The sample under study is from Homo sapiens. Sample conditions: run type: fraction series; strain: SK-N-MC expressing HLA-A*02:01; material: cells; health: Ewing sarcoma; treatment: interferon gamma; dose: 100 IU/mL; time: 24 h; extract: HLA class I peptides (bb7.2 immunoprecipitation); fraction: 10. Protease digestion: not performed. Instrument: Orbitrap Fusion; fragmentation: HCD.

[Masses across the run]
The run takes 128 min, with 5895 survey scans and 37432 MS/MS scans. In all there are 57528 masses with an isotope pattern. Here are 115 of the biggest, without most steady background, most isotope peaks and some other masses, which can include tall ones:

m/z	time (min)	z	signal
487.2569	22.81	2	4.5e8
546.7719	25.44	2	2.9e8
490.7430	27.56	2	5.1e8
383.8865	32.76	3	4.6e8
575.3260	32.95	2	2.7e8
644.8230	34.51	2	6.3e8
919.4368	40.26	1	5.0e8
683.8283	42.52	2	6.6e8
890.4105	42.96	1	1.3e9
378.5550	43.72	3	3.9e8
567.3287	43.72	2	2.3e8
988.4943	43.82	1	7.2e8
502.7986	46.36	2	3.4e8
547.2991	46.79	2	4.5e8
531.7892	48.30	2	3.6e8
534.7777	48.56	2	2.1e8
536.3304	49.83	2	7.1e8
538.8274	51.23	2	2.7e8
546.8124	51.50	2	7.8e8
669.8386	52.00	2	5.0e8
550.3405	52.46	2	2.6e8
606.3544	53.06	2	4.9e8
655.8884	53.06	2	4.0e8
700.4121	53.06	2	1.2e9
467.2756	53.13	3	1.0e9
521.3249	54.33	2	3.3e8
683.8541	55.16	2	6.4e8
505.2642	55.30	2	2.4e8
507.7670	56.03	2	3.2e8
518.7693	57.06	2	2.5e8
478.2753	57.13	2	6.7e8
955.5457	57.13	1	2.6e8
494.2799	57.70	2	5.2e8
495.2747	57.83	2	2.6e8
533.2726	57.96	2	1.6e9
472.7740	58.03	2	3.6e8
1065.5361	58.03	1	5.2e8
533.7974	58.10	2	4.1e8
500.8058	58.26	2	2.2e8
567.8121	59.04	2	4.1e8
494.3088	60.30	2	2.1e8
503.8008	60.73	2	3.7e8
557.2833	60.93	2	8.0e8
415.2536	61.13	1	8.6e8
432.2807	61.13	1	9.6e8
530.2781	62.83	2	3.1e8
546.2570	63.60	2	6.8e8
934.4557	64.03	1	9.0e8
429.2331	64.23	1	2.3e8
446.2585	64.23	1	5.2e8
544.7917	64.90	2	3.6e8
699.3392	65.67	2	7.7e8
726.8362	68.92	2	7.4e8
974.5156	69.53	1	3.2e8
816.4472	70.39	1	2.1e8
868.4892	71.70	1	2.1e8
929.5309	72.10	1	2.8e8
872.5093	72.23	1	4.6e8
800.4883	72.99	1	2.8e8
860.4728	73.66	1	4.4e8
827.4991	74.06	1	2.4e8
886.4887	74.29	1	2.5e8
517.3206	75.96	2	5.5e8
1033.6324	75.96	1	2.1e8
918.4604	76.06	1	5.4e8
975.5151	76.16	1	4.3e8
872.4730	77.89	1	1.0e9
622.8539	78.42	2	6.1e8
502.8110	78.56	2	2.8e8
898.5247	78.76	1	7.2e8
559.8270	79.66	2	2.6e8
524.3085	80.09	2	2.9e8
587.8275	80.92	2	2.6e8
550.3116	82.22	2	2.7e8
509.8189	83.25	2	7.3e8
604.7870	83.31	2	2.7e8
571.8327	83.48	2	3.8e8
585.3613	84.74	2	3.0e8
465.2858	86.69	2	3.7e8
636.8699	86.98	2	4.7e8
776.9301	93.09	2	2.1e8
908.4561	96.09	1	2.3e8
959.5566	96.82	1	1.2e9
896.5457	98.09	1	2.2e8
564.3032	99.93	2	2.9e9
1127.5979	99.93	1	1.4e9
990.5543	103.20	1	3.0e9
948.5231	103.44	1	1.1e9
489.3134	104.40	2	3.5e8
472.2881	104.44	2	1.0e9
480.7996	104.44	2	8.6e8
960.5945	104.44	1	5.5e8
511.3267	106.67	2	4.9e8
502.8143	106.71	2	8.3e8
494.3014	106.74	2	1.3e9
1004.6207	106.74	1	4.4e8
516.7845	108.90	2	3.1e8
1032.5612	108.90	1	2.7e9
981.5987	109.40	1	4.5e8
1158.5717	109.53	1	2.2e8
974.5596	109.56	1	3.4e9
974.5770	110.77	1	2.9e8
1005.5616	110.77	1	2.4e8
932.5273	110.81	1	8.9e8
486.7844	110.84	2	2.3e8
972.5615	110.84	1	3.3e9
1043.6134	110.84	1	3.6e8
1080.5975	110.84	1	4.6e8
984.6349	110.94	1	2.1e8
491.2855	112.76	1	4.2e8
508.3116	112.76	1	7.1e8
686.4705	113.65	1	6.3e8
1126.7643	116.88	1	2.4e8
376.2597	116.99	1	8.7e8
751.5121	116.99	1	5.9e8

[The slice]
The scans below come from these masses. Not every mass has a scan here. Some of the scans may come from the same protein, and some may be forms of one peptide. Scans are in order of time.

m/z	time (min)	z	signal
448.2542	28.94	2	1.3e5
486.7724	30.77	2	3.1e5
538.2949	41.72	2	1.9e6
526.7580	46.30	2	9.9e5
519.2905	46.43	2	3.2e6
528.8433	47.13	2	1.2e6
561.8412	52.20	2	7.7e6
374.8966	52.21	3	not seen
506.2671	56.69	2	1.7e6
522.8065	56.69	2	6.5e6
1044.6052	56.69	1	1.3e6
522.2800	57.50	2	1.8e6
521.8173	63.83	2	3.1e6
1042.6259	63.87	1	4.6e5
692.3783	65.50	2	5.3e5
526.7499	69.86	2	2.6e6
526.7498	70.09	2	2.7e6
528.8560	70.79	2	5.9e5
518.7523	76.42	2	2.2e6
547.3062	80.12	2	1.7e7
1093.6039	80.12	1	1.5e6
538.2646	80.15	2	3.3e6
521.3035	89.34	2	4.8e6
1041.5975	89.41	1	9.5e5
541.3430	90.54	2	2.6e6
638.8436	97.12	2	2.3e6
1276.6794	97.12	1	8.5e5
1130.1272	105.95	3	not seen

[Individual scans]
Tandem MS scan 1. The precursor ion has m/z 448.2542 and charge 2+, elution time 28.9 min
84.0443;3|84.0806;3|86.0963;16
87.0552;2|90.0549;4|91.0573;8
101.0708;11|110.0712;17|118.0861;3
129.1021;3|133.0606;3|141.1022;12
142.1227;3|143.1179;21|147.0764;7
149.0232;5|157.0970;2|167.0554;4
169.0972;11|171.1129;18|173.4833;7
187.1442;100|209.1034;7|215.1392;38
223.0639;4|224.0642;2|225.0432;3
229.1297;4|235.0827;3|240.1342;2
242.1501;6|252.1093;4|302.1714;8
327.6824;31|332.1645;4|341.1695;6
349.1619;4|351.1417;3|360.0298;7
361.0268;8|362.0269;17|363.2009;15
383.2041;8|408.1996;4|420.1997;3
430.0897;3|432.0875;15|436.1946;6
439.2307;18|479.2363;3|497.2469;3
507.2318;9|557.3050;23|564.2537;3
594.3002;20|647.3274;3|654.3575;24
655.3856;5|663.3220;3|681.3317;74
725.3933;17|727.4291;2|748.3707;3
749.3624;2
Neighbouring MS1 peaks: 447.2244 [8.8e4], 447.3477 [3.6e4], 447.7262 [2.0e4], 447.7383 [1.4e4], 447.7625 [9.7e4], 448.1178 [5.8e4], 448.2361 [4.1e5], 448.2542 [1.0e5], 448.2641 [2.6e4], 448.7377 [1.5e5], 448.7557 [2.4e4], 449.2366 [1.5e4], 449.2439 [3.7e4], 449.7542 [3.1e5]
Best match: AVAPPERGV
Reliability: very likely, 95%
From: Neurabin-2 (PPP1R9B, Q96SB3)
Identified fragments:
84.0443: imm. E-H2O
118.0861: y1
143.1179: a2
157.0970: y2-H2O
171.1129: b2
242.1501: b3
327.6824: y6++
363.2009: y7++
557.3050: y5
654.3575: y6
725.3933: y7
Probably co-isolated: TLSPNHAGV/2 at m/z 448.24, with b2 215.1392, b3 302.1714, y4 383.2041, y5 497.2469, y6 594.3002, y7 681.3317

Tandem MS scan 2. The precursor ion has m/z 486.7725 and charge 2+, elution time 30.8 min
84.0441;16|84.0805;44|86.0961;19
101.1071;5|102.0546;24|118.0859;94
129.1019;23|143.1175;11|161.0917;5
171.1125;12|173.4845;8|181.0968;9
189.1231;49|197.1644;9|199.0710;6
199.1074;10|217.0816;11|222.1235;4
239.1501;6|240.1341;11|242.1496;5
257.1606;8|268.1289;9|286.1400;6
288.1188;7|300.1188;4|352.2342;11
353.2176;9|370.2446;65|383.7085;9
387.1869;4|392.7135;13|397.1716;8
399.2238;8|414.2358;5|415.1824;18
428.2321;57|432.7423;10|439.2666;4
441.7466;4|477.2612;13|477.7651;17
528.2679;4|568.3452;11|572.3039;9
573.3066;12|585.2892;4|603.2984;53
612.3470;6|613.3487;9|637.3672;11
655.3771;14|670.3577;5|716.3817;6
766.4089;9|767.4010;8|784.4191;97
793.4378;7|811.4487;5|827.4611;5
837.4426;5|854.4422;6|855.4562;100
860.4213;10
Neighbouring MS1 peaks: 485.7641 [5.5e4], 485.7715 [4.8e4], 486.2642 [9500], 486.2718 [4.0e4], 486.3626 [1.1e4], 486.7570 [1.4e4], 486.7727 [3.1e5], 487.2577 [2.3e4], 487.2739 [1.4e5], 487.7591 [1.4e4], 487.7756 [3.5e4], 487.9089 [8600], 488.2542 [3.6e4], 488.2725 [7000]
Best match: KQLPTSEAV
Reliability: near certain, 99%
From: SUN domain-containing protein 1 (SUN1, O94901)
Identified fragments:
84.0441: imm. E-H2O
84.0805: imm. K-NH3
86.0961: imm. L/I
101.1071: a1
102.0546: imm. E
118.0859: y1
171.1125: y2-H2O
181.0968: internal PT-H2O
189.1231: y2
199.0710: internal SE-H2O
199.1074: internal PT
217.0816: internal SE
239.1501: b2-H2O
240.1341: b2-NH3
242.1496: internal QL
257.1606: b2
268.1289: internal PTS-H2O
286.1400: internal PTS
288.1188: internal SEA
352.2342: b3-H2O
353.2176: b3-NH3
370.2446: b3
383.7085: b7-H2O++
387.1869: y4-H2O
392.7135: b7++
399.2238: internal LPTS
415.1824: internal PTSE
428.2321: b8++
477.7651: p-H2O++
568.3452: b5
585.2892: y6-H2O
603.2984: y6
637.3672: b6-H2O
655.3771: b6
716.3817: y7
766.4089: b7-H2O
784.4191: b7
827.4611: a8
837.4426: b8-H2O
855.4562: b8

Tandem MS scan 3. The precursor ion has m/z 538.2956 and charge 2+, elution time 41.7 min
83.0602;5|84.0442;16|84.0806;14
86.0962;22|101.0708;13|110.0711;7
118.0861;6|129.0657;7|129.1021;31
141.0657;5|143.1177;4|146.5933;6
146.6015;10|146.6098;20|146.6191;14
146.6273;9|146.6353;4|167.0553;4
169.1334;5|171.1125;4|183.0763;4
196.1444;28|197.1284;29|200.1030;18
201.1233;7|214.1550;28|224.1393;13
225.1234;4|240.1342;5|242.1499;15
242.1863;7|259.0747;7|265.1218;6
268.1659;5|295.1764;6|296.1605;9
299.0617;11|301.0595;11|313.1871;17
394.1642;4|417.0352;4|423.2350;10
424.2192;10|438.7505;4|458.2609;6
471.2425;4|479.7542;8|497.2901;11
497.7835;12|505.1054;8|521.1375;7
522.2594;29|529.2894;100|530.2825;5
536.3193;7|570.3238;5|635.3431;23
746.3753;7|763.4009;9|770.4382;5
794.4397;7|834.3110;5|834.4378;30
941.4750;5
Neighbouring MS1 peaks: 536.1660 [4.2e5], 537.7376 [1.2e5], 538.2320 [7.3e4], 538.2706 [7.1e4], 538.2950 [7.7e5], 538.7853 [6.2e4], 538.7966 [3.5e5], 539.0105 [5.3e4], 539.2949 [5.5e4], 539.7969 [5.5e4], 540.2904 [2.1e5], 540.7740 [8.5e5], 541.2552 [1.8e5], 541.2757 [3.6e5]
Best match: QLAQIKEM(ox)V
Reliability: near certain, 99%
From: Transitional endoplasmic reticulum ATPase (VCP, P55072)
Identified fragments:
84.0442: imm. E-H2O
84.0806: imm. K-NH3
86.0962: imm. L/I
101.0708: a1
118.0861: y1
200.1030: internal AQ
201.1233: y2-CH4SO
214.1550: a2
224.1393: b2-H2O
225.1234: b2-NH3
242.1499: b2
242.1863: internal IK
265.1218: y2
295.1764: b3-H2O
296.1605: b3-NH3
313.1871: b3
394.1642: y3
423.2350: b4-H2O
424.2192: b4-NH3
458.2609: y4-CH4SO
471.2425: b8-NH3++
479.7542: b8++
522.2594: y4
529.2894: p-H2O++
536.3193: b5-H2O
635.3431: y5
746.3753: y6-NH3
763.4009: y6
770.4382: y7-CH4SO
794.4397: b7-NH3
834.4378: y7
941.4750: b8-NH3

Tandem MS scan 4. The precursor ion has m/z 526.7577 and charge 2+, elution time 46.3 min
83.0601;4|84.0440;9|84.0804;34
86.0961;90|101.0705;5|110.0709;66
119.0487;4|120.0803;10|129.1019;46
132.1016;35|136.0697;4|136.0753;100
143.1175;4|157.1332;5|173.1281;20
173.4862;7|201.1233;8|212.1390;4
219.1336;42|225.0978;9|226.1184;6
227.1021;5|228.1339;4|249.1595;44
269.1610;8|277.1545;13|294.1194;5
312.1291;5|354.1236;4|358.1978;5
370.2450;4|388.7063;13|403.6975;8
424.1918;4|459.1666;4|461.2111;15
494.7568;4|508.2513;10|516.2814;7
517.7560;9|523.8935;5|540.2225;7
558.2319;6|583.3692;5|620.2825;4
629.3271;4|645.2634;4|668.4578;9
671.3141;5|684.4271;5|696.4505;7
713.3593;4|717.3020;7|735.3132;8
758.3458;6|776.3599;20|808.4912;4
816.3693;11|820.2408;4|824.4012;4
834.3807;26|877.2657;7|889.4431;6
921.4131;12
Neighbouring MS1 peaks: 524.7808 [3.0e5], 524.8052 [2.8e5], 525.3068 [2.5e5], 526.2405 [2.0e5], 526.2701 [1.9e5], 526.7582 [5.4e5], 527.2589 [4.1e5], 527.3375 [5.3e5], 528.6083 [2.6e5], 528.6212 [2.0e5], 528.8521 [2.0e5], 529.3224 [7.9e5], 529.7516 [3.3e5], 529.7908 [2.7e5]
Best match: YLM(ox)SHSVSL
Reliability: near certain, 99%
From: Protein FAM83G (FAM83G, A6ND36)
Identified fragments:
86.0961: imm. L/I
110.0709: imm. H
132.1016: y1
136.0753: imm. Y
201.1233: y2-H2O
219.1336: y2
225.0978: internal SH
249.1595: a2
277.1545: b2
294.1194: internal SHS-H2O
312.1291: internal SHS
424.1918: b3
459.1666: internal M(ox)SHS
461.2111: b8++
494.7568: p-CH4SO++
517.7560: p-H2O++
629.3271: y6
671.3141: b6-CH4SO
717.3020: b6-H2O
735.3132: b6
758.3458: y7-H2O
776.3599: y7
816.3693: b7-H2O
834.3807: b7
889.4431: y8
921.4131: b8

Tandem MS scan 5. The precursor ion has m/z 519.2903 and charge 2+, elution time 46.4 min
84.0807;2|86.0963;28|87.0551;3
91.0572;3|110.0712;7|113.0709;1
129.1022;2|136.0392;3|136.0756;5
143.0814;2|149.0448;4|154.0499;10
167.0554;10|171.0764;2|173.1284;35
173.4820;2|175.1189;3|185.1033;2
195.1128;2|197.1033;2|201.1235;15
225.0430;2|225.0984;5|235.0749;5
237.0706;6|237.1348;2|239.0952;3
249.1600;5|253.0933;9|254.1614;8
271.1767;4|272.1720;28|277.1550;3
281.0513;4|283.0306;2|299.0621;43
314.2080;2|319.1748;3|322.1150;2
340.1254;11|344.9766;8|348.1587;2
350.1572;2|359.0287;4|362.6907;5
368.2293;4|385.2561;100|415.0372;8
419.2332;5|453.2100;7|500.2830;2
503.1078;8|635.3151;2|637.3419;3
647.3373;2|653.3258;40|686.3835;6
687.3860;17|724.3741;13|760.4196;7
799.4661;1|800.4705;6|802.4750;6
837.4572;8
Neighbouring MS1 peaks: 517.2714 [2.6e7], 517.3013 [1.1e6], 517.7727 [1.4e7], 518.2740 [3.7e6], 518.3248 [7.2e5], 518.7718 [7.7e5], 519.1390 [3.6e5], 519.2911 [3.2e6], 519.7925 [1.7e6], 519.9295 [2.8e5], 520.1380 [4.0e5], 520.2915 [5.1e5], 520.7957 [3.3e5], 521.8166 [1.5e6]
Best match: SLLSHDPRL
Reliability: near certain, 99%
From: FAD-dependent oxidoreductase domain-containing protein 2 (FOXRED2, Q8IWF2)
Identified fragments:
86.0963: imm. L/I
110.0712: imm. H
173.1284: a2
197.1033: internal SH-CO
201.1235: b2
225.0984: internal SH
253.0933: internal HD
254.1614: internal PR
271.1767: y2-NH3
314.2080: b3
319.1748: y5++
322.1150: internal SHD-H2O
340.1254: internal SHD
362.6907: y6++
368.2293: y3-NH3
385.2561: y3
419.2332: y7++
453.2100: internal LSHD
500.2830: y4
635.3151: b6-H2O
637.3419: y5
653.3258: b6
724.3741: y6
837.4572: y7

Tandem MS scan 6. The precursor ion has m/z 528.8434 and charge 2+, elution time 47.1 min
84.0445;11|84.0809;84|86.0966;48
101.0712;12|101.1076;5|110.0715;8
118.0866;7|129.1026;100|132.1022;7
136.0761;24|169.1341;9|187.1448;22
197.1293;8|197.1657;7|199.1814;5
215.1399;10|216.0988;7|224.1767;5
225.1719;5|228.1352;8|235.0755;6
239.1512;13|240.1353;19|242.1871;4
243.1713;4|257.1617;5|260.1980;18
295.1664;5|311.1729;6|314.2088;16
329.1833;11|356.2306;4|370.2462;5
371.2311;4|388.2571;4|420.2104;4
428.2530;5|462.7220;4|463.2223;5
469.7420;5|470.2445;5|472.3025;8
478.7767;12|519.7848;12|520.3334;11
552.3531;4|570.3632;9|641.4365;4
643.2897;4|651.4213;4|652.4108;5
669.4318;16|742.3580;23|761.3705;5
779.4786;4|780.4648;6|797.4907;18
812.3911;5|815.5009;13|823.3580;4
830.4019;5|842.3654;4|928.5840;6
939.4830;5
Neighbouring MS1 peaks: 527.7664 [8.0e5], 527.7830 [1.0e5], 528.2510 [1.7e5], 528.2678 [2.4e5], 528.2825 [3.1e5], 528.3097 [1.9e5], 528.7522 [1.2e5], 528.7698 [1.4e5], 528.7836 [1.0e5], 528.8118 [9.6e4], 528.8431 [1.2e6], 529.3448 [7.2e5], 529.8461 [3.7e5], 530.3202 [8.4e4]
Best match: KLNTLVQKL
Reliability: near certain, 99%
From: Transcriptional regulator ATRX (ATRX, P46100)
Identified fragments:
84.0445: imm. Q-NH3
84.0809: imm. K-NH3
86.0966: imm. L/I
101.0712: imm. Q
101.1076: a1
132.1022: y1
224.1767: b2-H2O
242.1871: b2
243.1713: y2-NH3
260.1980: y2
311.1729: internal LNT-H2O
314.2088: internal TLV
329.1833: internal LNT
356.2306: b3
370.2462: y3-H2O
371.2311: y3-NH3
388.2571: y3
428.2530: internal NTLV
520.3334: p-NH3++
552.3531: b5-H2O
570.3632: b5
641.4365: a6
651.4213: b6-H2O
652.4108: b6-NH3
669.4318: b6
779.4786: b7-H2O
780.4648: b7-NH3
797.4907: b7
815.5009: y7
928.5840: y8

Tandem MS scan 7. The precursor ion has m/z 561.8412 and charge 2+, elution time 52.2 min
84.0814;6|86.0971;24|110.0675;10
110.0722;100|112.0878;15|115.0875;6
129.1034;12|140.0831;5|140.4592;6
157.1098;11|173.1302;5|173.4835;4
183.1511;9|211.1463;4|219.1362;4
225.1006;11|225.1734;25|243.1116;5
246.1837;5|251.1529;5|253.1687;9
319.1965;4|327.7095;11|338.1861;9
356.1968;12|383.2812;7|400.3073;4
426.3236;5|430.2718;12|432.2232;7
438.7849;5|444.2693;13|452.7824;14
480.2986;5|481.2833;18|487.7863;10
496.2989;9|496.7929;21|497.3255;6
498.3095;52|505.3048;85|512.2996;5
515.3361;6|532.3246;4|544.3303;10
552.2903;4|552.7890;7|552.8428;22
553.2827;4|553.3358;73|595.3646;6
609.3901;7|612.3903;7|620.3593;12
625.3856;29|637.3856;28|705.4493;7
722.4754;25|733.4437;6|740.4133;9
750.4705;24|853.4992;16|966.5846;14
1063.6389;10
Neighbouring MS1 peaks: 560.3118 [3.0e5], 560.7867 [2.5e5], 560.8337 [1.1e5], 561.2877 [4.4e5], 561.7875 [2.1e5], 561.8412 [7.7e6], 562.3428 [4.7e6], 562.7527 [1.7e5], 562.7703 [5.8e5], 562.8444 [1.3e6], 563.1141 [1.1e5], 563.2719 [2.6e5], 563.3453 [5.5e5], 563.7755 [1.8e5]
Best match: RLLDRIHSI
Reliability: near certain, 99%
From: Serine/threonine-protein kinase ULK1 (ULK1, O75385)
Identified fragments:
86.0971: imm. L/I
110.0722: imm. H
112.0878: imm. R-NH3
219.1362: y2
225.1006: internal HS
251.1529: internal IH
253.1687: b2-NH3
319.1965: b5-NH3++
327.7095: b5++
338.1861: y3-H2O
356.1968: y3
383.2812: b3
444.2693: b7-NH3++
452.7824: b7++
480.2986: b4-H2O
481.2833: b4-NH3
487.7863: b8-NH3++
496.2989: b8++
498.3095: b4
552.8428: p-H2O++
553.3358: p-NH3++
625.3856: y5
637.3856: b5-NH3
740.4133: y6
750.4705: b6-NH3
853.4992: y7
966.5846: y8

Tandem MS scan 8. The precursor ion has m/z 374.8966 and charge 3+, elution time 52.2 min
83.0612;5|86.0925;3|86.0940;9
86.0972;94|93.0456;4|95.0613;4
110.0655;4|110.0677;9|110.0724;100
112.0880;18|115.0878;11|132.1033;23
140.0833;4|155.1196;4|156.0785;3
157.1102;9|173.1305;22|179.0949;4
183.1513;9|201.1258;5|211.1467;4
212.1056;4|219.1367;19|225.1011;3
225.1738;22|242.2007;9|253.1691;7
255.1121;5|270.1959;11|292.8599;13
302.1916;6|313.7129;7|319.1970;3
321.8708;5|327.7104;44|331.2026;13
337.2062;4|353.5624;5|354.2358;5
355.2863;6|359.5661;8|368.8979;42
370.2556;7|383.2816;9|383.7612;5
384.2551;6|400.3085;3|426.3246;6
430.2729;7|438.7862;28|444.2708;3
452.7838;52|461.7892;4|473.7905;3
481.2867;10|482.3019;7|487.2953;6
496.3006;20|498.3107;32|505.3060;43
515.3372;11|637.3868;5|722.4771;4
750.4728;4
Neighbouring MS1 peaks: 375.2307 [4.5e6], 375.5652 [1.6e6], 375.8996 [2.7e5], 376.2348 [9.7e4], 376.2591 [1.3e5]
Same neutral mass as scan 7, at another charge and at about the same time. The peaks in common include that scan's b3, b4, b5++, b7++, b8++ and y2.
Best match: RLLDRIHSI
Reliability: near certain, 99%
From: Serine/threonine-protein kinase ULK1 (ULK1, O75385)
Identified fragments:
86.0972: imm. L/I
110.0724: imm. H
112.0880: imm. R-NH3
132.1033: y1
201.1258: y2-H2O
219.1367: y2
225.1011: internal HS
242.2007: a2
253.1691: b2-NH3
270.1959: b2
319.1970: b5-NH3++
327.7104: b5++
355.2863: a3
368.8979: p-H2O+++
383.2816: b3
384.2551: b6++
444.2708: b7-NH3++
452.7838: b7++
481.2867: b4-NH3
487.2953: b8-H2O++
496.3006: b8++
498.3107: b4
637.3868: b5-NH3
750.4728: b6-NH3

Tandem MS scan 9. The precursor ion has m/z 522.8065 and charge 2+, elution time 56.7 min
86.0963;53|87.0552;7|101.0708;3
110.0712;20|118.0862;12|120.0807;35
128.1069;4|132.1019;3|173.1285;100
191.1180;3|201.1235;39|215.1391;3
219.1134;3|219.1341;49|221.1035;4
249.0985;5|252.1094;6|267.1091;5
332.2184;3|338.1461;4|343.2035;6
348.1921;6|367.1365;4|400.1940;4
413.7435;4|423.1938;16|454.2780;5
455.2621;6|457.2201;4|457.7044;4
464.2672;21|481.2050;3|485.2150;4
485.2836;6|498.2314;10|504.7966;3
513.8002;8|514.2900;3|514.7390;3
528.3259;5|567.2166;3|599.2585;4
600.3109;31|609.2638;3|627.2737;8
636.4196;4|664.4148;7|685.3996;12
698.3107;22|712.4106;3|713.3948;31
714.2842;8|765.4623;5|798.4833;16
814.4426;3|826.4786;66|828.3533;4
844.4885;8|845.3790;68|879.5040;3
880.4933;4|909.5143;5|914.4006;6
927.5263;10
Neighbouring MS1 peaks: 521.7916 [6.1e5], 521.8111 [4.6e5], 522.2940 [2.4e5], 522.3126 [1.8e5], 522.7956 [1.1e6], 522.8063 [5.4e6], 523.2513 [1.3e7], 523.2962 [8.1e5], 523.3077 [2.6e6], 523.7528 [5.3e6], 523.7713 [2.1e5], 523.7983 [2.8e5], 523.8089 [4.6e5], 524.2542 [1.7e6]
Best match: SIQRDIITV
Reliability: near certain, 99%
From: Ras-GEF domain-containing family member 1B (RASGEF1B, Q0VAM2)
Identified fragments:
86.0963: imm. L/I
101.0708: imm. Q
118.0862: y1
173.1285: a2
201.1235: b2
215.1391: internal IT
219.1341: y2
332.2184: y3
348.1921: b6-H2O++
400.1940: internal QRD
413.7435: b7++
455.2621: b8-H2O++
464.2672: b8++
485.2836: b4
513.8002: p-H2O++
514.2900: p-NH3++
600.3109: b5
685.3996: a6
713.3948: b6
798.4833: a7
826.4786: b7
844.4885: y7
909.5143: b8-H2O
927.5263: b8
Probably co-isolated: SLFAEHNDL/2 at m/z 523.25, with y1 132.1019, y4 498.2314, y5 627.2737, y6 698.3107, y7 845.3790, b8 914.4006

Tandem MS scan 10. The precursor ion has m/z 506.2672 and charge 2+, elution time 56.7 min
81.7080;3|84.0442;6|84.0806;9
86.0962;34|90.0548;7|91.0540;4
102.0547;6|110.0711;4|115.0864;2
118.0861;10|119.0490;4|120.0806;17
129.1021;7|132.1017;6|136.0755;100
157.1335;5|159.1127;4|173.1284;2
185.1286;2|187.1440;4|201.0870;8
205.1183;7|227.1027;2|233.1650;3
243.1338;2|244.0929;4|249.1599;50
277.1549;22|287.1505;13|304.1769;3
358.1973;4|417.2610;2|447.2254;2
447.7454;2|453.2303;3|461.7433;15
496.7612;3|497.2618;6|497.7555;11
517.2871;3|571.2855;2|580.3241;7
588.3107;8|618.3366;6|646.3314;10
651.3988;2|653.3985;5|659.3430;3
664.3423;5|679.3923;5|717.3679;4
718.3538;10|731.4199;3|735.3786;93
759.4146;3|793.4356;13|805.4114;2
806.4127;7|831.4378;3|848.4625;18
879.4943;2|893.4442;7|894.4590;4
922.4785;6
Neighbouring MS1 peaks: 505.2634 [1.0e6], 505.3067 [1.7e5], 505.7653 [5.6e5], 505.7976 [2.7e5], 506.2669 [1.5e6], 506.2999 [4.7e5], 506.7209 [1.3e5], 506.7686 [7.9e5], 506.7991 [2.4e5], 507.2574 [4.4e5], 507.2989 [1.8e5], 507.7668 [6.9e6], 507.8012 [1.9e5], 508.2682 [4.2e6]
Best match: YLFRVNEA
Reliability: near certain, 99%
From: Zinc finger ZZ-type and EF-hand domain-containing protein 1 (ZZEF1, O43149)
Identified fragments:
84.0442: imm. E-H2O
86.0962: imm. L/I
90.0548: y1
102.0547: imm. E
120.0806: imm. F
136.0755: imm. Y
201.0870: y2-H2O
244.0929: internal NE
249.1599: a2
277.1549: b2
304.1769: internal FR
417.2610: internal LFR
453.2303: b7-NH3++
461.7433: b7++
497.2618: p-H2O++
497.7555: p-NH3++
517.2871: internal FRVN
571.2855: y5-NH3
580.3241: b4
588.3107: y5
651.3988: a5
679.3923: b5
717.3679: y6-H2O
718.3538: y6-NH3
735.3786: y6
793.4356: b6
831.4378: y7-NH3
848.4625: y7
922.4785: b7

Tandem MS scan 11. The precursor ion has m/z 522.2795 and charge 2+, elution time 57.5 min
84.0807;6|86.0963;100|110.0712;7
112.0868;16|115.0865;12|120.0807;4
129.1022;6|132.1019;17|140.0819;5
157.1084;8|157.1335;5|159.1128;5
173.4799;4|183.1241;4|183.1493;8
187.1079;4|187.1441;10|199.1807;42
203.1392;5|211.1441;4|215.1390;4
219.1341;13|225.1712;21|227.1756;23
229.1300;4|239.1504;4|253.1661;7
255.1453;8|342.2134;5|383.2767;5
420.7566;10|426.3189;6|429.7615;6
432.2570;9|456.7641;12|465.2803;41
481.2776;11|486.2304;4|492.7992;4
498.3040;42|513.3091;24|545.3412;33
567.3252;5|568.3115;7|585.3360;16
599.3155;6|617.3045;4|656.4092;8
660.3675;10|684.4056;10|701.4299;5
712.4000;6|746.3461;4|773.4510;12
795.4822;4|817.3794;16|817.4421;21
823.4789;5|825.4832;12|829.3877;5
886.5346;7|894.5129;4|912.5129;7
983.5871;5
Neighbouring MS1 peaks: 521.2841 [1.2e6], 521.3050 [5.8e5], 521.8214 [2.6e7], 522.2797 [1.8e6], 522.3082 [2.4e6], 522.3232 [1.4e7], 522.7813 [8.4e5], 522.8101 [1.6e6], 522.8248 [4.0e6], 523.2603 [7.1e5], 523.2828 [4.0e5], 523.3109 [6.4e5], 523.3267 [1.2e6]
Best match: unknown
Part of the spectrum fits: RLLDSVRAI/2 at m/z 521.82, with y1 132.1019, y2 203.1392, b3 383.2767, b4 498.3040, y5 545.3412, b5 585.3360, y6 660.3675, b6 684.4056, y7 773.4510, y8 886.5346

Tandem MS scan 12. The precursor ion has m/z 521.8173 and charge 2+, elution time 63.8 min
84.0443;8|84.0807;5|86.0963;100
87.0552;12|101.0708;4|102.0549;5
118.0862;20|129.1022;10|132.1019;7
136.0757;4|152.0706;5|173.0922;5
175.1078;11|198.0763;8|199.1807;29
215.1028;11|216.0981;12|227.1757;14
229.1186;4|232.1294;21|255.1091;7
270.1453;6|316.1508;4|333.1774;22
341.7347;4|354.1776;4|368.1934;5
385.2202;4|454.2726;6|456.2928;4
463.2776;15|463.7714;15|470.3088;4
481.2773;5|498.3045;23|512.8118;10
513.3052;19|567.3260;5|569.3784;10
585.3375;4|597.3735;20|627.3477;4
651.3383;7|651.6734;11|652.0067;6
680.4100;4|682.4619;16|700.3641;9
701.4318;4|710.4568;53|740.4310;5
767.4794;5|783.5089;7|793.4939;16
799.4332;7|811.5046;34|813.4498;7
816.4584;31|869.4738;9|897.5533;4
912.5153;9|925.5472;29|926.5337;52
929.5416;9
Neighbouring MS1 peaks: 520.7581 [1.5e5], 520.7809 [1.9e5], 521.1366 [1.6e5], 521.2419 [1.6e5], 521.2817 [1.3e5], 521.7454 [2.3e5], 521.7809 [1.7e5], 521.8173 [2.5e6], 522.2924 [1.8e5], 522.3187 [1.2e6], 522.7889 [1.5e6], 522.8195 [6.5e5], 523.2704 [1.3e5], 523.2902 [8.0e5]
Best match: LLDRVITNV
Reliability: near certain, 99%
From: Sodium/hydrogen exchanger 9B2 (SLC9B2, Q86UD5)
Identified fragments:
86.0963: imm. L/I
87.0552: imm. N
118.0862: y1
199.1807: a2
215.1028: y2-NH3
216.0981: internal TN
227.1757: b2
229.1186: internal LD
232.1294: y2
316.1508: y3-NH3
333.1774: y3
385.2202: internal LDR
454.2726: b8-H2O++
463.2776: b8++
470.3088: a4
481.2773: b4-NH3
498.3045: b4
512.8118: p-H2O++
513.3052: p-NH3++
569.3784: a5
597.3735: b5
682.4619: a6
701.4318: y6
710.4568: b6
783.5089: a7
793.4939: b7-H2O
799.4332: y7-NH3
811.5046: b7
816.4584: y7
897.5533: a8
912.5153: y8-NH3
925.5472: b8
929.5416: y8

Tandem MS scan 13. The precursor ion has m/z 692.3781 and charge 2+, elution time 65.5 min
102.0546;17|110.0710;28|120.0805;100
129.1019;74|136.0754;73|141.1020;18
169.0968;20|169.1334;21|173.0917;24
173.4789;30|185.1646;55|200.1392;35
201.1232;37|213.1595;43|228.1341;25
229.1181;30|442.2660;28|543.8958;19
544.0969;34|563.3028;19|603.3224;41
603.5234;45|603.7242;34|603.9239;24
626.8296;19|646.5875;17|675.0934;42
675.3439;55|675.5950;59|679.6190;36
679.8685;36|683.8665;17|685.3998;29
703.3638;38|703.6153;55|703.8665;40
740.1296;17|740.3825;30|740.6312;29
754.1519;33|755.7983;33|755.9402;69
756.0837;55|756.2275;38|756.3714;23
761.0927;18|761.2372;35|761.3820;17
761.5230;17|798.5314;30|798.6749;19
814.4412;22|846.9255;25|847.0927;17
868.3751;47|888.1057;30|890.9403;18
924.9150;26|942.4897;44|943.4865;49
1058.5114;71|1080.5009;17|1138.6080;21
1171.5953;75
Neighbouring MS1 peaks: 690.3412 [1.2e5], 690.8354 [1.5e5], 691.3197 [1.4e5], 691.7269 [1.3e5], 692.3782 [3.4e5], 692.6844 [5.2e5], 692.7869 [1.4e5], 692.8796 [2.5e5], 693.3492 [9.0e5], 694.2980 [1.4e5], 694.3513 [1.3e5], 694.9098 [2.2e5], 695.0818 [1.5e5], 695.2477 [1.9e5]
Best match: VLLDEESRPVNL
Reliability: near certain, 99%
From: CDKN2A-interacting protein (CDKN2AIP, Q9NXV6)
Identified fragments:
102.0546: imm. E
185.1646: a2
213.1595: b2
228.1341: y2-H2O
229.1181: y2-NH3
442.2660: y4
626.8296: b11++
683.8665: p-NH3++
685.3998: y6
814.4412: y7
942.4897: b8
943.4865: y8
1058.5114: y9
1138.6080: b10
1171.5953: y10

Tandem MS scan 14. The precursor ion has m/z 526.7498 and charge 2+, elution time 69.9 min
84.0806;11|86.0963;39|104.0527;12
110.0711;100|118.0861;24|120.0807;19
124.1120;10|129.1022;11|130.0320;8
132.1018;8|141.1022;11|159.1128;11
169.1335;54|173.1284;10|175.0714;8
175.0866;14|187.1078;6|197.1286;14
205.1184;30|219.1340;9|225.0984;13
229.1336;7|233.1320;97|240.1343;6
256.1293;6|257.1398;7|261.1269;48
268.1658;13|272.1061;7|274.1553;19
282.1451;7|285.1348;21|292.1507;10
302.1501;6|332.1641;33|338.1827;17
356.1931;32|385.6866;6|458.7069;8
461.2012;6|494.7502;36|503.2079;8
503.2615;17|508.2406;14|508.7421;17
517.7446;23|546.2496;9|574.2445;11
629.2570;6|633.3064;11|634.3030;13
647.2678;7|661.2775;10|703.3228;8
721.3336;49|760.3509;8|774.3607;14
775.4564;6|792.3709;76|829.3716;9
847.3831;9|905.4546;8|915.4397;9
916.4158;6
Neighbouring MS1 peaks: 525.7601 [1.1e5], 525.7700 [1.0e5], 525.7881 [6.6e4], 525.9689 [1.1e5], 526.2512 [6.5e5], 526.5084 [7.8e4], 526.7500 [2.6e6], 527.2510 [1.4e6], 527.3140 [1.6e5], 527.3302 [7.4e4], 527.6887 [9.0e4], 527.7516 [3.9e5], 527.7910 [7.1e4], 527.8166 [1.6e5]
Best match: M(ox)LASMFHSL
Reliability: near certain, 99%
From: Trafficking protein particle complex subunit 4 (TRAPPC4, Q9Y296)
Identified fragments:
86.0963: imm. L/I
104.0527: imm. M
110.0711: imm. H
120.0807: imm. F
132.1018: y1
197.1286: b2-CH4SO
219.1340: y2
225.0984: internal HS
233.1320: a2
257.1398: internal FH-CO
261.1269: b2
268.1658: b3-CH4SO
285.1348: internal FH
332.1641: b3
338.1827: y3-H2O
356.1931: y3
461.2012: b8++
494.7502: p-CH4SO++
503.2079: internal SMFH
503.2615: y4
517.7446: p-H2O++
633.3064: b6-CH4SO
634.3030: y5
703.3228: y6-H2O
721.3336: y6
774.3607: y7-H2O
792.3709: y7
905.4546: y8

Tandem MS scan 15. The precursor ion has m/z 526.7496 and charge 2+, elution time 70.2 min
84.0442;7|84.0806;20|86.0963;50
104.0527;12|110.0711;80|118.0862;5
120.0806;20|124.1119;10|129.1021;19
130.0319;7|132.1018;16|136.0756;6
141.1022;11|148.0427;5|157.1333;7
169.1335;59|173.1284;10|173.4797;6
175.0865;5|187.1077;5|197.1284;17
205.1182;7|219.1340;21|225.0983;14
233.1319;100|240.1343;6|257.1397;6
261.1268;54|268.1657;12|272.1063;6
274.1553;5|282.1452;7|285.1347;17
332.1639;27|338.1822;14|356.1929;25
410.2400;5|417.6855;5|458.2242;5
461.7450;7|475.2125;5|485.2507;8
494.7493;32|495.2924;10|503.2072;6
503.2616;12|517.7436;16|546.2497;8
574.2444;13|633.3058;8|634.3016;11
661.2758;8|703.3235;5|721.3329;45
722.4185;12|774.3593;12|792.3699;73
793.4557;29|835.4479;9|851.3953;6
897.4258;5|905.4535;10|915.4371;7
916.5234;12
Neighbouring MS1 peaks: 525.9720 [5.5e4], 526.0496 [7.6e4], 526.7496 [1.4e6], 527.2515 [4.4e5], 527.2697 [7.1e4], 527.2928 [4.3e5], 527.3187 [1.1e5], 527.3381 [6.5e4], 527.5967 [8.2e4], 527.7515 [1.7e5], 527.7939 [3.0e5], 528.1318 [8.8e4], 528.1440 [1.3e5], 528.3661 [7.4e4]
The same precursor as scan 14 and at about the same time. Recurring here: that scan's y1, y2, y3, y4, y5, y6, y7 and y8.
Best match: M(ox)LASMFHSL
Reliability: near certain, 99%
From: Trafficking protein particle complex subunit 4 (TRAPPC4, Q9Y296)
Identified fragments:
86.0963: imm. L/I
104.0527: imm. M
110.0711: imm. H
120.0806: imm. F
132.1018: y1
197.1284: b2-CH4SO
219.1340: y2
225.0983: internal HS
233.1319: a2
257.1397: internal FH-CO
261.1268: b2
268.1657: b3-CH4SO
285.1347: internal FH
332.1639: b3
338.1822: y3-H2O
356.1929: y3
417.6855: b7++
485.2507: y4-H2O
494.7493: p-CH4SO++
503.2072: internal SMFH
503.2616: y4
517.7436: p-H2O++
633.3058: b6-CH4SO
634.3016: y5
703.3235: y6-H2O
721.3329: y6
774.3593: y7-H2O
792.3699: y7
905.4535: y8

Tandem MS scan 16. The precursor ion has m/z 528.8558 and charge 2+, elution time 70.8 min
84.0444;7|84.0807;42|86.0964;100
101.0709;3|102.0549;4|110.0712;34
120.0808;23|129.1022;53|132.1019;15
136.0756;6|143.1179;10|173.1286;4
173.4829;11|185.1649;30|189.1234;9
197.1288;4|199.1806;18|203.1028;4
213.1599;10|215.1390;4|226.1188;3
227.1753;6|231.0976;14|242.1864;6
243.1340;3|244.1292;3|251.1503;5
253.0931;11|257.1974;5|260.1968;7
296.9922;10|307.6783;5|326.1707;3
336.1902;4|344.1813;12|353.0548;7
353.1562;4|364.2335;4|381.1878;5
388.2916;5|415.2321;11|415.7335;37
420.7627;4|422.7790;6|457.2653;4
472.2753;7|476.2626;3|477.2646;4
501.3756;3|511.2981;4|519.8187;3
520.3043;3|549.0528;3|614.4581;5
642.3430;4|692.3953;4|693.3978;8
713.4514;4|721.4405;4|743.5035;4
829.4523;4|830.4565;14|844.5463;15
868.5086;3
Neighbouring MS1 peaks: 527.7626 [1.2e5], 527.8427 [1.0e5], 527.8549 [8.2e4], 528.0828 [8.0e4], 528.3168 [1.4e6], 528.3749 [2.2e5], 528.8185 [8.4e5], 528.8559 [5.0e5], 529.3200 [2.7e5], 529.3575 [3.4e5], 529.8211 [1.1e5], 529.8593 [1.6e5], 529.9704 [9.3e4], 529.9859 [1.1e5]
Best match: VLTELLKKL
Reliability: near certain, 99%
From: Zinc finger ZZ-type and EF-hand domain-containing protein 1 (ZZEF1, O43149)
Identified fragments:
84.0444: imm. E-H2O
84.0807: imm. K-NH3
86.0964: imm. L/I
102.0549: imm. E
132.1019: y1
185.1649: a2
213.1599: b2
242.1864: y2-H2O
260.1968: y2
326.1707: internal LTE-H2O
344.1813: internal LTE
388.2916: y3
422.7790: y7++
457.2653: internal LTEL
501.3756: y4
614.4581: y5
743.5035: y6
844.5463: y7
Probably co-isolated: LLHDKLFGL/2 at m/z 528.32, with y2 189.1234, b2 227.1753, y3 336.1902, b3 364.2335, y6 692.3953, y7 829.4523

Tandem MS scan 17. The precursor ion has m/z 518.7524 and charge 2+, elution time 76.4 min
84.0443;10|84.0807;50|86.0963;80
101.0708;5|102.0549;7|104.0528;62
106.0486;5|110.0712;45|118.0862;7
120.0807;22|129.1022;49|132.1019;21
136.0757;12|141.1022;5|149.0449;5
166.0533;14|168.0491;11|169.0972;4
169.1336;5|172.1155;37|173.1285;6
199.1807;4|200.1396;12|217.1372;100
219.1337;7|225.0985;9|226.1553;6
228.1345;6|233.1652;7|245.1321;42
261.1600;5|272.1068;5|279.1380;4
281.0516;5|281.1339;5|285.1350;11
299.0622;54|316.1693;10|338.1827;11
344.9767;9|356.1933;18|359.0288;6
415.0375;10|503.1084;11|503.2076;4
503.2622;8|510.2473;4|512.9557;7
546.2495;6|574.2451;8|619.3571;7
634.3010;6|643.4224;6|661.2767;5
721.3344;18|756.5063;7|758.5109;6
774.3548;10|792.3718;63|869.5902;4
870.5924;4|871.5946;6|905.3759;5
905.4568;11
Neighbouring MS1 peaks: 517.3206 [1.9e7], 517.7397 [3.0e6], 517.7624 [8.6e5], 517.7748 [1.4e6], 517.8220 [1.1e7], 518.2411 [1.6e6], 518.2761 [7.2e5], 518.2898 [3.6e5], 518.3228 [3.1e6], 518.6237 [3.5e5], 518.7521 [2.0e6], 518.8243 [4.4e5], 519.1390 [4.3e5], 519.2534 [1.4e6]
Against scan 15, this peptide measures about 15.99 Da lighter. Shared peaks include scan 15's y1, y2, y3, y4, y5, y6, y7 and y8. Shifted by that mass: scan 15's b2 to 245.1321, b3 to 316.1693.
Best match: MLASMFHSL
Reliability: near certain, 99%
From: Trafficking protein particle complex subunit 4 (TRAPPC4, Q9Y296)
Identified fragments:
86.0963: imm. L/I
104.0528: imm. M
110.0712: imm. H
120.0807: imm. F
132.1019: y1
217.1372: a2
219.1337: y2
225.0985: internal HS
245.1321: b2
285.1350: internal FH
316.1693: b3
338.1827: y3-H2O
356.1933: y3
503.2076: internal SMFH
503.2622: y4
634.3010: y5
721.3344: y6
774.3548: y7-H2O
792.3718: y7
905.4568: y8

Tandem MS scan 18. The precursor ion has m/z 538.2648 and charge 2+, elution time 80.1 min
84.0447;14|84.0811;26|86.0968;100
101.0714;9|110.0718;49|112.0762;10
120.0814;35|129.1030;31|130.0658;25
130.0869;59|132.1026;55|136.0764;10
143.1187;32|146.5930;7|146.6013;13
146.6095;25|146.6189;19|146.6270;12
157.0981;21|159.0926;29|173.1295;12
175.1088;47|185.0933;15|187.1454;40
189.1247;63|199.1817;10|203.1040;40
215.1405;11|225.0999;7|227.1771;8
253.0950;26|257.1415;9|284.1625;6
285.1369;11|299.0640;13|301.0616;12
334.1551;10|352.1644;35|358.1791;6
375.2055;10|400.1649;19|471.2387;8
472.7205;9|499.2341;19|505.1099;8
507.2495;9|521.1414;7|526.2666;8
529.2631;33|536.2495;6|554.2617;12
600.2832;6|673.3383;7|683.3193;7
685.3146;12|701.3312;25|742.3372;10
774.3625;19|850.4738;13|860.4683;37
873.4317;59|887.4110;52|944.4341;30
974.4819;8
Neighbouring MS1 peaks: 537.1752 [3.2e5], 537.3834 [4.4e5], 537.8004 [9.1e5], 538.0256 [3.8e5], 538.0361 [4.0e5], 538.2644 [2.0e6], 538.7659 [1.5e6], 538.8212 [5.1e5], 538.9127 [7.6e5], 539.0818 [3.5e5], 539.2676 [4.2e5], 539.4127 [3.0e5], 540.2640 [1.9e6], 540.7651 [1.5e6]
Best match: TTVDHFWGL
Reliability: near certain, 99%
From: SUN domain-containing protein 1 (SUN1, O94901)
Identified fragments:
86.0968: imm. L/I
110.0718: imm. H
120.0814: imm. F
132.1026: y1
159.0926: imm. W
175.1088: a2
185.0933: b2-H2O
189.1247: y2
203.1040: b2
225.0999: internal DH-CO
253.0950: internal DH
257.1415: internal HF-CO
284.1625: b3-H2O
285.1369: internal HF
334.1551: internal FW
352.1644: internal VDH
375.2055: y3
400.1649: internal DHF
472.7205: b8++
499.2341: internal VDHF
526.2666: a5
529.2631: p-H2O++
536.2495: b5-H2O
554.2617: b5
673.3383: a6
683.3193: b6-H2O
701.3312: b6
774.3625: y6
873.4317: y7
887.4110: b7
944.4341: b8
974.4819: y8

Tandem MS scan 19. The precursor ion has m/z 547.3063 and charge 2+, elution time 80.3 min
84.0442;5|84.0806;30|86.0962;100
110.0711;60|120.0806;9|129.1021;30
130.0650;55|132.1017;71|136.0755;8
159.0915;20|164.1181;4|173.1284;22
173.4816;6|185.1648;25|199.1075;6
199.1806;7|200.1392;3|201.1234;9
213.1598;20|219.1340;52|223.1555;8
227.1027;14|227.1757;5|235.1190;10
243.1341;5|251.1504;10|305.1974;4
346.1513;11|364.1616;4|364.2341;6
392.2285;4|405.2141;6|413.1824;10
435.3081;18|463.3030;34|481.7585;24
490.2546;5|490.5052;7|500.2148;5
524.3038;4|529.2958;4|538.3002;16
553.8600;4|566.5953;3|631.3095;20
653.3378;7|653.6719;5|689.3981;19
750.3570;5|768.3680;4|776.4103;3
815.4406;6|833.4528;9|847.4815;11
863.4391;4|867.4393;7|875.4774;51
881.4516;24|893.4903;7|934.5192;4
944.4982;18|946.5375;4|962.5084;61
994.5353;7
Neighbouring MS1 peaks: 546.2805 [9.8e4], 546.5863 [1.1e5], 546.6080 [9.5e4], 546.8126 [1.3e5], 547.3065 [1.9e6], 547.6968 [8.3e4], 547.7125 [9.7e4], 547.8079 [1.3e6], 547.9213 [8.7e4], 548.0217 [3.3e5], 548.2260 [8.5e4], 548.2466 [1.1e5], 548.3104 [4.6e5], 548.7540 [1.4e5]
Best match: VLLHPEWSL
Reliability: near certain, 99%
From: Mitochondrial import inner membrane translocase subunit TIM50 (TIMM50, Q3ZCQ8)
Identified fragments:
84.0442: imm. E-H2O
86.0962: imm. L/I
110.0711: imm. H
132.1017: y1
159.0915: imm. W
185.1648: a2
199.1075: internal PE-CO
199.1806: internal LL-CO
201.1234: y2-H2O
213.1598: b2
219.1340: y2
223.1555: internal LH-CO
227.1027: internal PE
227.1757: internal LL
235.1190: internal HP
251.1504: internal LH
346.1513: internal HPE-H2O
364.1616: internal HPE
364.2341: internal LLH
405.2141: y3
413.1824: internal PEW
435.3081: a4
463.3030: b4
481.7585: b8++
500.2148: internal PEWS
538.3002: p-H2O++
631.3095: y5
689.3981: b6
750.3570: y6-H2O
768.3680: y6
847.4815: a7
863.4391: y7-H2O
875.4774: b7
881.4516: y7
934.5192: a8
944.4982: b8-H2O
962.5084: b8
994.5353: y8

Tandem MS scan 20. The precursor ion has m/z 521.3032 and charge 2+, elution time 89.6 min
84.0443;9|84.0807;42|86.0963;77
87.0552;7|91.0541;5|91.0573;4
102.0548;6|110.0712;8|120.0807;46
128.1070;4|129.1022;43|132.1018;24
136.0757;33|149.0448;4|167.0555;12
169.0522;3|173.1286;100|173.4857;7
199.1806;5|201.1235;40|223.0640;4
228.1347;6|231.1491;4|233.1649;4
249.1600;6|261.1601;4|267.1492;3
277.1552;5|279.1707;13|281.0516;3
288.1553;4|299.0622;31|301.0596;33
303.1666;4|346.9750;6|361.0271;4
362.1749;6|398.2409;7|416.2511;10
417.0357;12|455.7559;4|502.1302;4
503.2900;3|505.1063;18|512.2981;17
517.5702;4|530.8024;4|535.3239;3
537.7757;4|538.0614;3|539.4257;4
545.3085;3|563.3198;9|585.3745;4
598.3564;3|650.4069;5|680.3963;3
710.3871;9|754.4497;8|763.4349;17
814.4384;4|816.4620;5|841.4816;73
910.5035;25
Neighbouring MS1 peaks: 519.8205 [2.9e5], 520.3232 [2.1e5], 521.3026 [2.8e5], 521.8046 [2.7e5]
Best match: SLSSKLFFI
Reliability: near certain, 99%
From: Intermembrane lipid transfer protein VPS13A (VPS13A, Q96RL7)
Identified fragments:
84.0807: imm. K-NH3
86.0963: imm. L/I
120.0807: imm. F
132.1018: y1
173.1286: a2
201.1235: b2
261.1601: y2-H2O
279.1707: y2
288.1553: b3
303.1666: internal SSK
416.2511: internal LSSK
455.7559: b8++
512.2981: p-H2O++
598.3564: b6-H2O
754.4497: y6
763.4349: b7
841.4816: y7
910.5035: b8

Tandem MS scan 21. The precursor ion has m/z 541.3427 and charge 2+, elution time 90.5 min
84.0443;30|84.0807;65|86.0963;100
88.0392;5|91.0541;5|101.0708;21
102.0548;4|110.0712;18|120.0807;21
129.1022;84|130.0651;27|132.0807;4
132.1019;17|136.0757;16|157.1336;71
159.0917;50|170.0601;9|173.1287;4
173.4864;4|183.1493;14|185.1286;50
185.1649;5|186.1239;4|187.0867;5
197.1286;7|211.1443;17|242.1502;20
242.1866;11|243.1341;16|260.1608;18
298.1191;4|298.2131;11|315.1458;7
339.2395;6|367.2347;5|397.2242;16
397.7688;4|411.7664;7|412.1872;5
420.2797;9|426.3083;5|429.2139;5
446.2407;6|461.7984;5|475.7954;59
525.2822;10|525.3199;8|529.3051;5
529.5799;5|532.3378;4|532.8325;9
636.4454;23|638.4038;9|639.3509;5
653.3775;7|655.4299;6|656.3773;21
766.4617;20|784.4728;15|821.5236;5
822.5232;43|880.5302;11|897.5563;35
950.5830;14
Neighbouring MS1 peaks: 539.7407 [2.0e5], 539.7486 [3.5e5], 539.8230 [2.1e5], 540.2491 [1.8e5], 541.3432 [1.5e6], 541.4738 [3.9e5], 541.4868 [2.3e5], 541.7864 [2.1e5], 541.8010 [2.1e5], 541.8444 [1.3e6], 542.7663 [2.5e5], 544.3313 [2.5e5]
Best match: ALLKPLWQL
Reliability: near certain, 99%
From: Zinc finger ZZ-type and EF-hand domain-containing protein 1 (ZZEF1, O43149)
Identified fragments:
84.0443: imm. Q-NH3
84.0807: imm. K-NH3
86.0963: imm. L/I
101.0708: imm. Q
132.1019: y1
157.1336: a2
159.0917: imm. W
183.1493: internal PL-CO
185.1286: b2
211.1443: internal PL
242.1502: y2-H2O
242.1866: internal LK
243.1341: y2-NH3
260.1608: y2
298.2131: b3
315.1458: internal WQ
339.2395: internal LKP
397.2242: internal PLW
411.7664: b7++
426.3083: b4
429.2139: y3-NH3
446.2407: y3
475.7954: b8++
525.2822: internal PLWQ
525.3199: internal KPLW
532.3378: p-H2O++
532.8325: p-NH3++
636.4454: b6
639.3509: y5-NH3
656.3773: y5
784.4728: y6
822.5232: b7
880.5302: y7-NH3
897.5563: y7
950.5830: b8

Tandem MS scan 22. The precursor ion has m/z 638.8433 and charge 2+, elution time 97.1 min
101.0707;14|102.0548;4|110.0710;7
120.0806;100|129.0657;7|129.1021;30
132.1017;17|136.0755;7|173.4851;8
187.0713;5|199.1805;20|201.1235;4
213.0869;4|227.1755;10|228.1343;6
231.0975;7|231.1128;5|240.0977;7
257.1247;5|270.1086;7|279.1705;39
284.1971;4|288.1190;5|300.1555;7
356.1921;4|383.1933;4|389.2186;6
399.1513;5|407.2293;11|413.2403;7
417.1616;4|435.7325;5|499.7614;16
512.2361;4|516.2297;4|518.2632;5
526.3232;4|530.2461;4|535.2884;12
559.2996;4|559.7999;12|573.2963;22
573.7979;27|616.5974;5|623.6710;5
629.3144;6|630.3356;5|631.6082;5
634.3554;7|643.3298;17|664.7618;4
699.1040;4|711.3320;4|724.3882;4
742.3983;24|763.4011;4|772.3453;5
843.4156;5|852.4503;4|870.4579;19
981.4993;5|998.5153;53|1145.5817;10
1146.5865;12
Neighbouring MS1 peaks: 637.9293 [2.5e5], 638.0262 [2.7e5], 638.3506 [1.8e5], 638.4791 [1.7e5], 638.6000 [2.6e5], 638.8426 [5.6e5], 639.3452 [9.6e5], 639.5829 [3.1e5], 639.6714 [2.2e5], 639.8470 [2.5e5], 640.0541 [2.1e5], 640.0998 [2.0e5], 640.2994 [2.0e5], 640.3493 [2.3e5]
Best match: ILGETEVQQFL
Reliability: near certain, 99%
From: Transmembrane and coiled-coil domain-containing protein 6 (TMCO6, Q96DC7)
Identified fragments:
101.0707: imm. Q
102.0548: imm. E
120.0806: imm. F
132.1017: y1
187.0713: internal GE
199.1805: a2
213.0869: internal ET-H2O
227.1755: b2
228.1343: internal VQ
231.0975: internal ET
257.1247: internal QQ
270.1086: internal GET-H2O
279.1705: y2
284.1971: b3
288.1190: internal GET
300.1555: internal LGE
356.1921: internal VQQ
389.2186: y3-H2O
407.2293: y3
413.2403: b4
417.1616: internal GETE
518.2632: y4-NH3
535.2884: y4
630.3356: p-NH3++
634.3554: y5
643.3298: b6
724.3882: b7-H2O
742.3983: b7
763.4011: y6
852.4503: b8-H2O
870.4579: b8
998.5153: b9
1145.5817: b10
1146.5865: b10 isotope

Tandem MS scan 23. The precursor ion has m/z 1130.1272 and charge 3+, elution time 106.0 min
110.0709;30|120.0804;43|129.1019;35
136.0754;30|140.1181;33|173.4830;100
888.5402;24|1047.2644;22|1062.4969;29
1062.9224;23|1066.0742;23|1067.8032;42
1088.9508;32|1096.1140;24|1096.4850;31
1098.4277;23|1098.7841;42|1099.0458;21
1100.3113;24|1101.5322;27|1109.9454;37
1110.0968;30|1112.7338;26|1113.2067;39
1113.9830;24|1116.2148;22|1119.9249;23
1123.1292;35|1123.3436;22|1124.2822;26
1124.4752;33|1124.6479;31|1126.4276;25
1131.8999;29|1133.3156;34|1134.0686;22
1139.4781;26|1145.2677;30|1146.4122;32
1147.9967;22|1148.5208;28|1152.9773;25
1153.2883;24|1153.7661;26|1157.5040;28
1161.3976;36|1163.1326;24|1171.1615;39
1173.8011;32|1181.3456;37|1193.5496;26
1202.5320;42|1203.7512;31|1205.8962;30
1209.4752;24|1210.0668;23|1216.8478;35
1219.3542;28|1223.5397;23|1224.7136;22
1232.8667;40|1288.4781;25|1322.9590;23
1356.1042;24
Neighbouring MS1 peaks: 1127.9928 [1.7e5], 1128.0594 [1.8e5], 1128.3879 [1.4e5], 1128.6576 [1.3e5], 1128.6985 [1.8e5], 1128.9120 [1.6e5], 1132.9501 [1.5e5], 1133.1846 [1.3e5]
Best match: no confident match

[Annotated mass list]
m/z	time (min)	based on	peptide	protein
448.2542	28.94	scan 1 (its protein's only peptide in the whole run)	AVAPPERGV	PPP1R9B (rests on one peptide)
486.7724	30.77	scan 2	KQLPTSEAV	SUN1
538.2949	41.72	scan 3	QLAQIKEM(ox)V	VCP
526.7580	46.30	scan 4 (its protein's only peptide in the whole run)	YLM(ox)SHSVSL	FAM83G (rests on one peptide)
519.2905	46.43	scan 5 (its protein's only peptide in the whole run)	SLLSHDPRL	FOXRED2 (rests on one peptide)
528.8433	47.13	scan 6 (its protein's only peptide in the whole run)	KLNTLVQKL	ATRX (rests on one peptide)
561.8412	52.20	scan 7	RLLDRIHSI	ULK1
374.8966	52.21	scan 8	RLLDRIHSI	ULK1
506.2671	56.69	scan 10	YLFRVNEA	ZZEF1
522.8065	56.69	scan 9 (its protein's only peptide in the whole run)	SIQRDIITV	RASGEF1B (rests on one peptide)
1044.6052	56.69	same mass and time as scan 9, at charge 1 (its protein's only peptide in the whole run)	SIQRDIITV	RASGEF1B (rests on one peptide)
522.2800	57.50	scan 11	unlabelled	-
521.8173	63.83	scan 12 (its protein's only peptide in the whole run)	LLDRVITNV	SLC9B2 (rests on one peptide)
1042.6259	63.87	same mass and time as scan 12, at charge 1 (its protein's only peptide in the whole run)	LLDRVITNV	SLC9B2 (rests on one peptide)
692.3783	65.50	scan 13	VLLDEESRPVNL	CDKN2AIP
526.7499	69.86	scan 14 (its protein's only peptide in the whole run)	M(ox)LASMFHSL	TRAPPC4 (rests on one peptide)
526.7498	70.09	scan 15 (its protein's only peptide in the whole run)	M(ox)LASMFHSL	TRAPPC4 (rests on one peptide)
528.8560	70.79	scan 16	VLTELLKKL	ZZEF1
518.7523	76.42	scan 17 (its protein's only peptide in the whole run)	MLASMFHSL	TRAPPC4 (rests on one peptide)
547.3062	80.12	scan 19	VLLHPEWSL	TIMM50
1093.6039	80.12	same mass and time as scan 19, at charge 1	VLLHPEWSL	TIMM50
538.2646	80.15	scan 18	TTVDHFWGL	SUN1
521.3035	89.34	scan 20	SLSSKLFFI	VPS13A
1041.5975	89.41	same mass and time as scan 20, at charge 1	SLSSKLFFI	VPS13A
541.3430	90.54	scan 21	ALLKPLWQL	ZZEF1
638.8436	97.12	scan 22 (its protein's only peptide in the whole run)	ILGETEVQQFL	TMCO6 (rests on one peptide)
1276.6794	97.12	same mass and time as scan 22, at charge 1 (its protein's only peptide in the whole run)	ILGETEVQQFL	TMCO6 (rests on one peptide)
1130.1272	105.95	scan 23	unlabelled	-

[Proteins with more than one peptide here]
- Scans 2 and 18: 2 peptides of SUN domain-containing protein 1 (SUN1, O94901). These scans cover residues 144-152 and 570-578 of its 785 residues.
- Scans 10, 16 and 21: 3 peptides of Zinc finger ZZ-type and EF-hand domain-containing protein 1 (ZZEF1, O43149). These scans cover residues 1060-1068, 2606-2613 and 2866-2874 of its 2961 residues.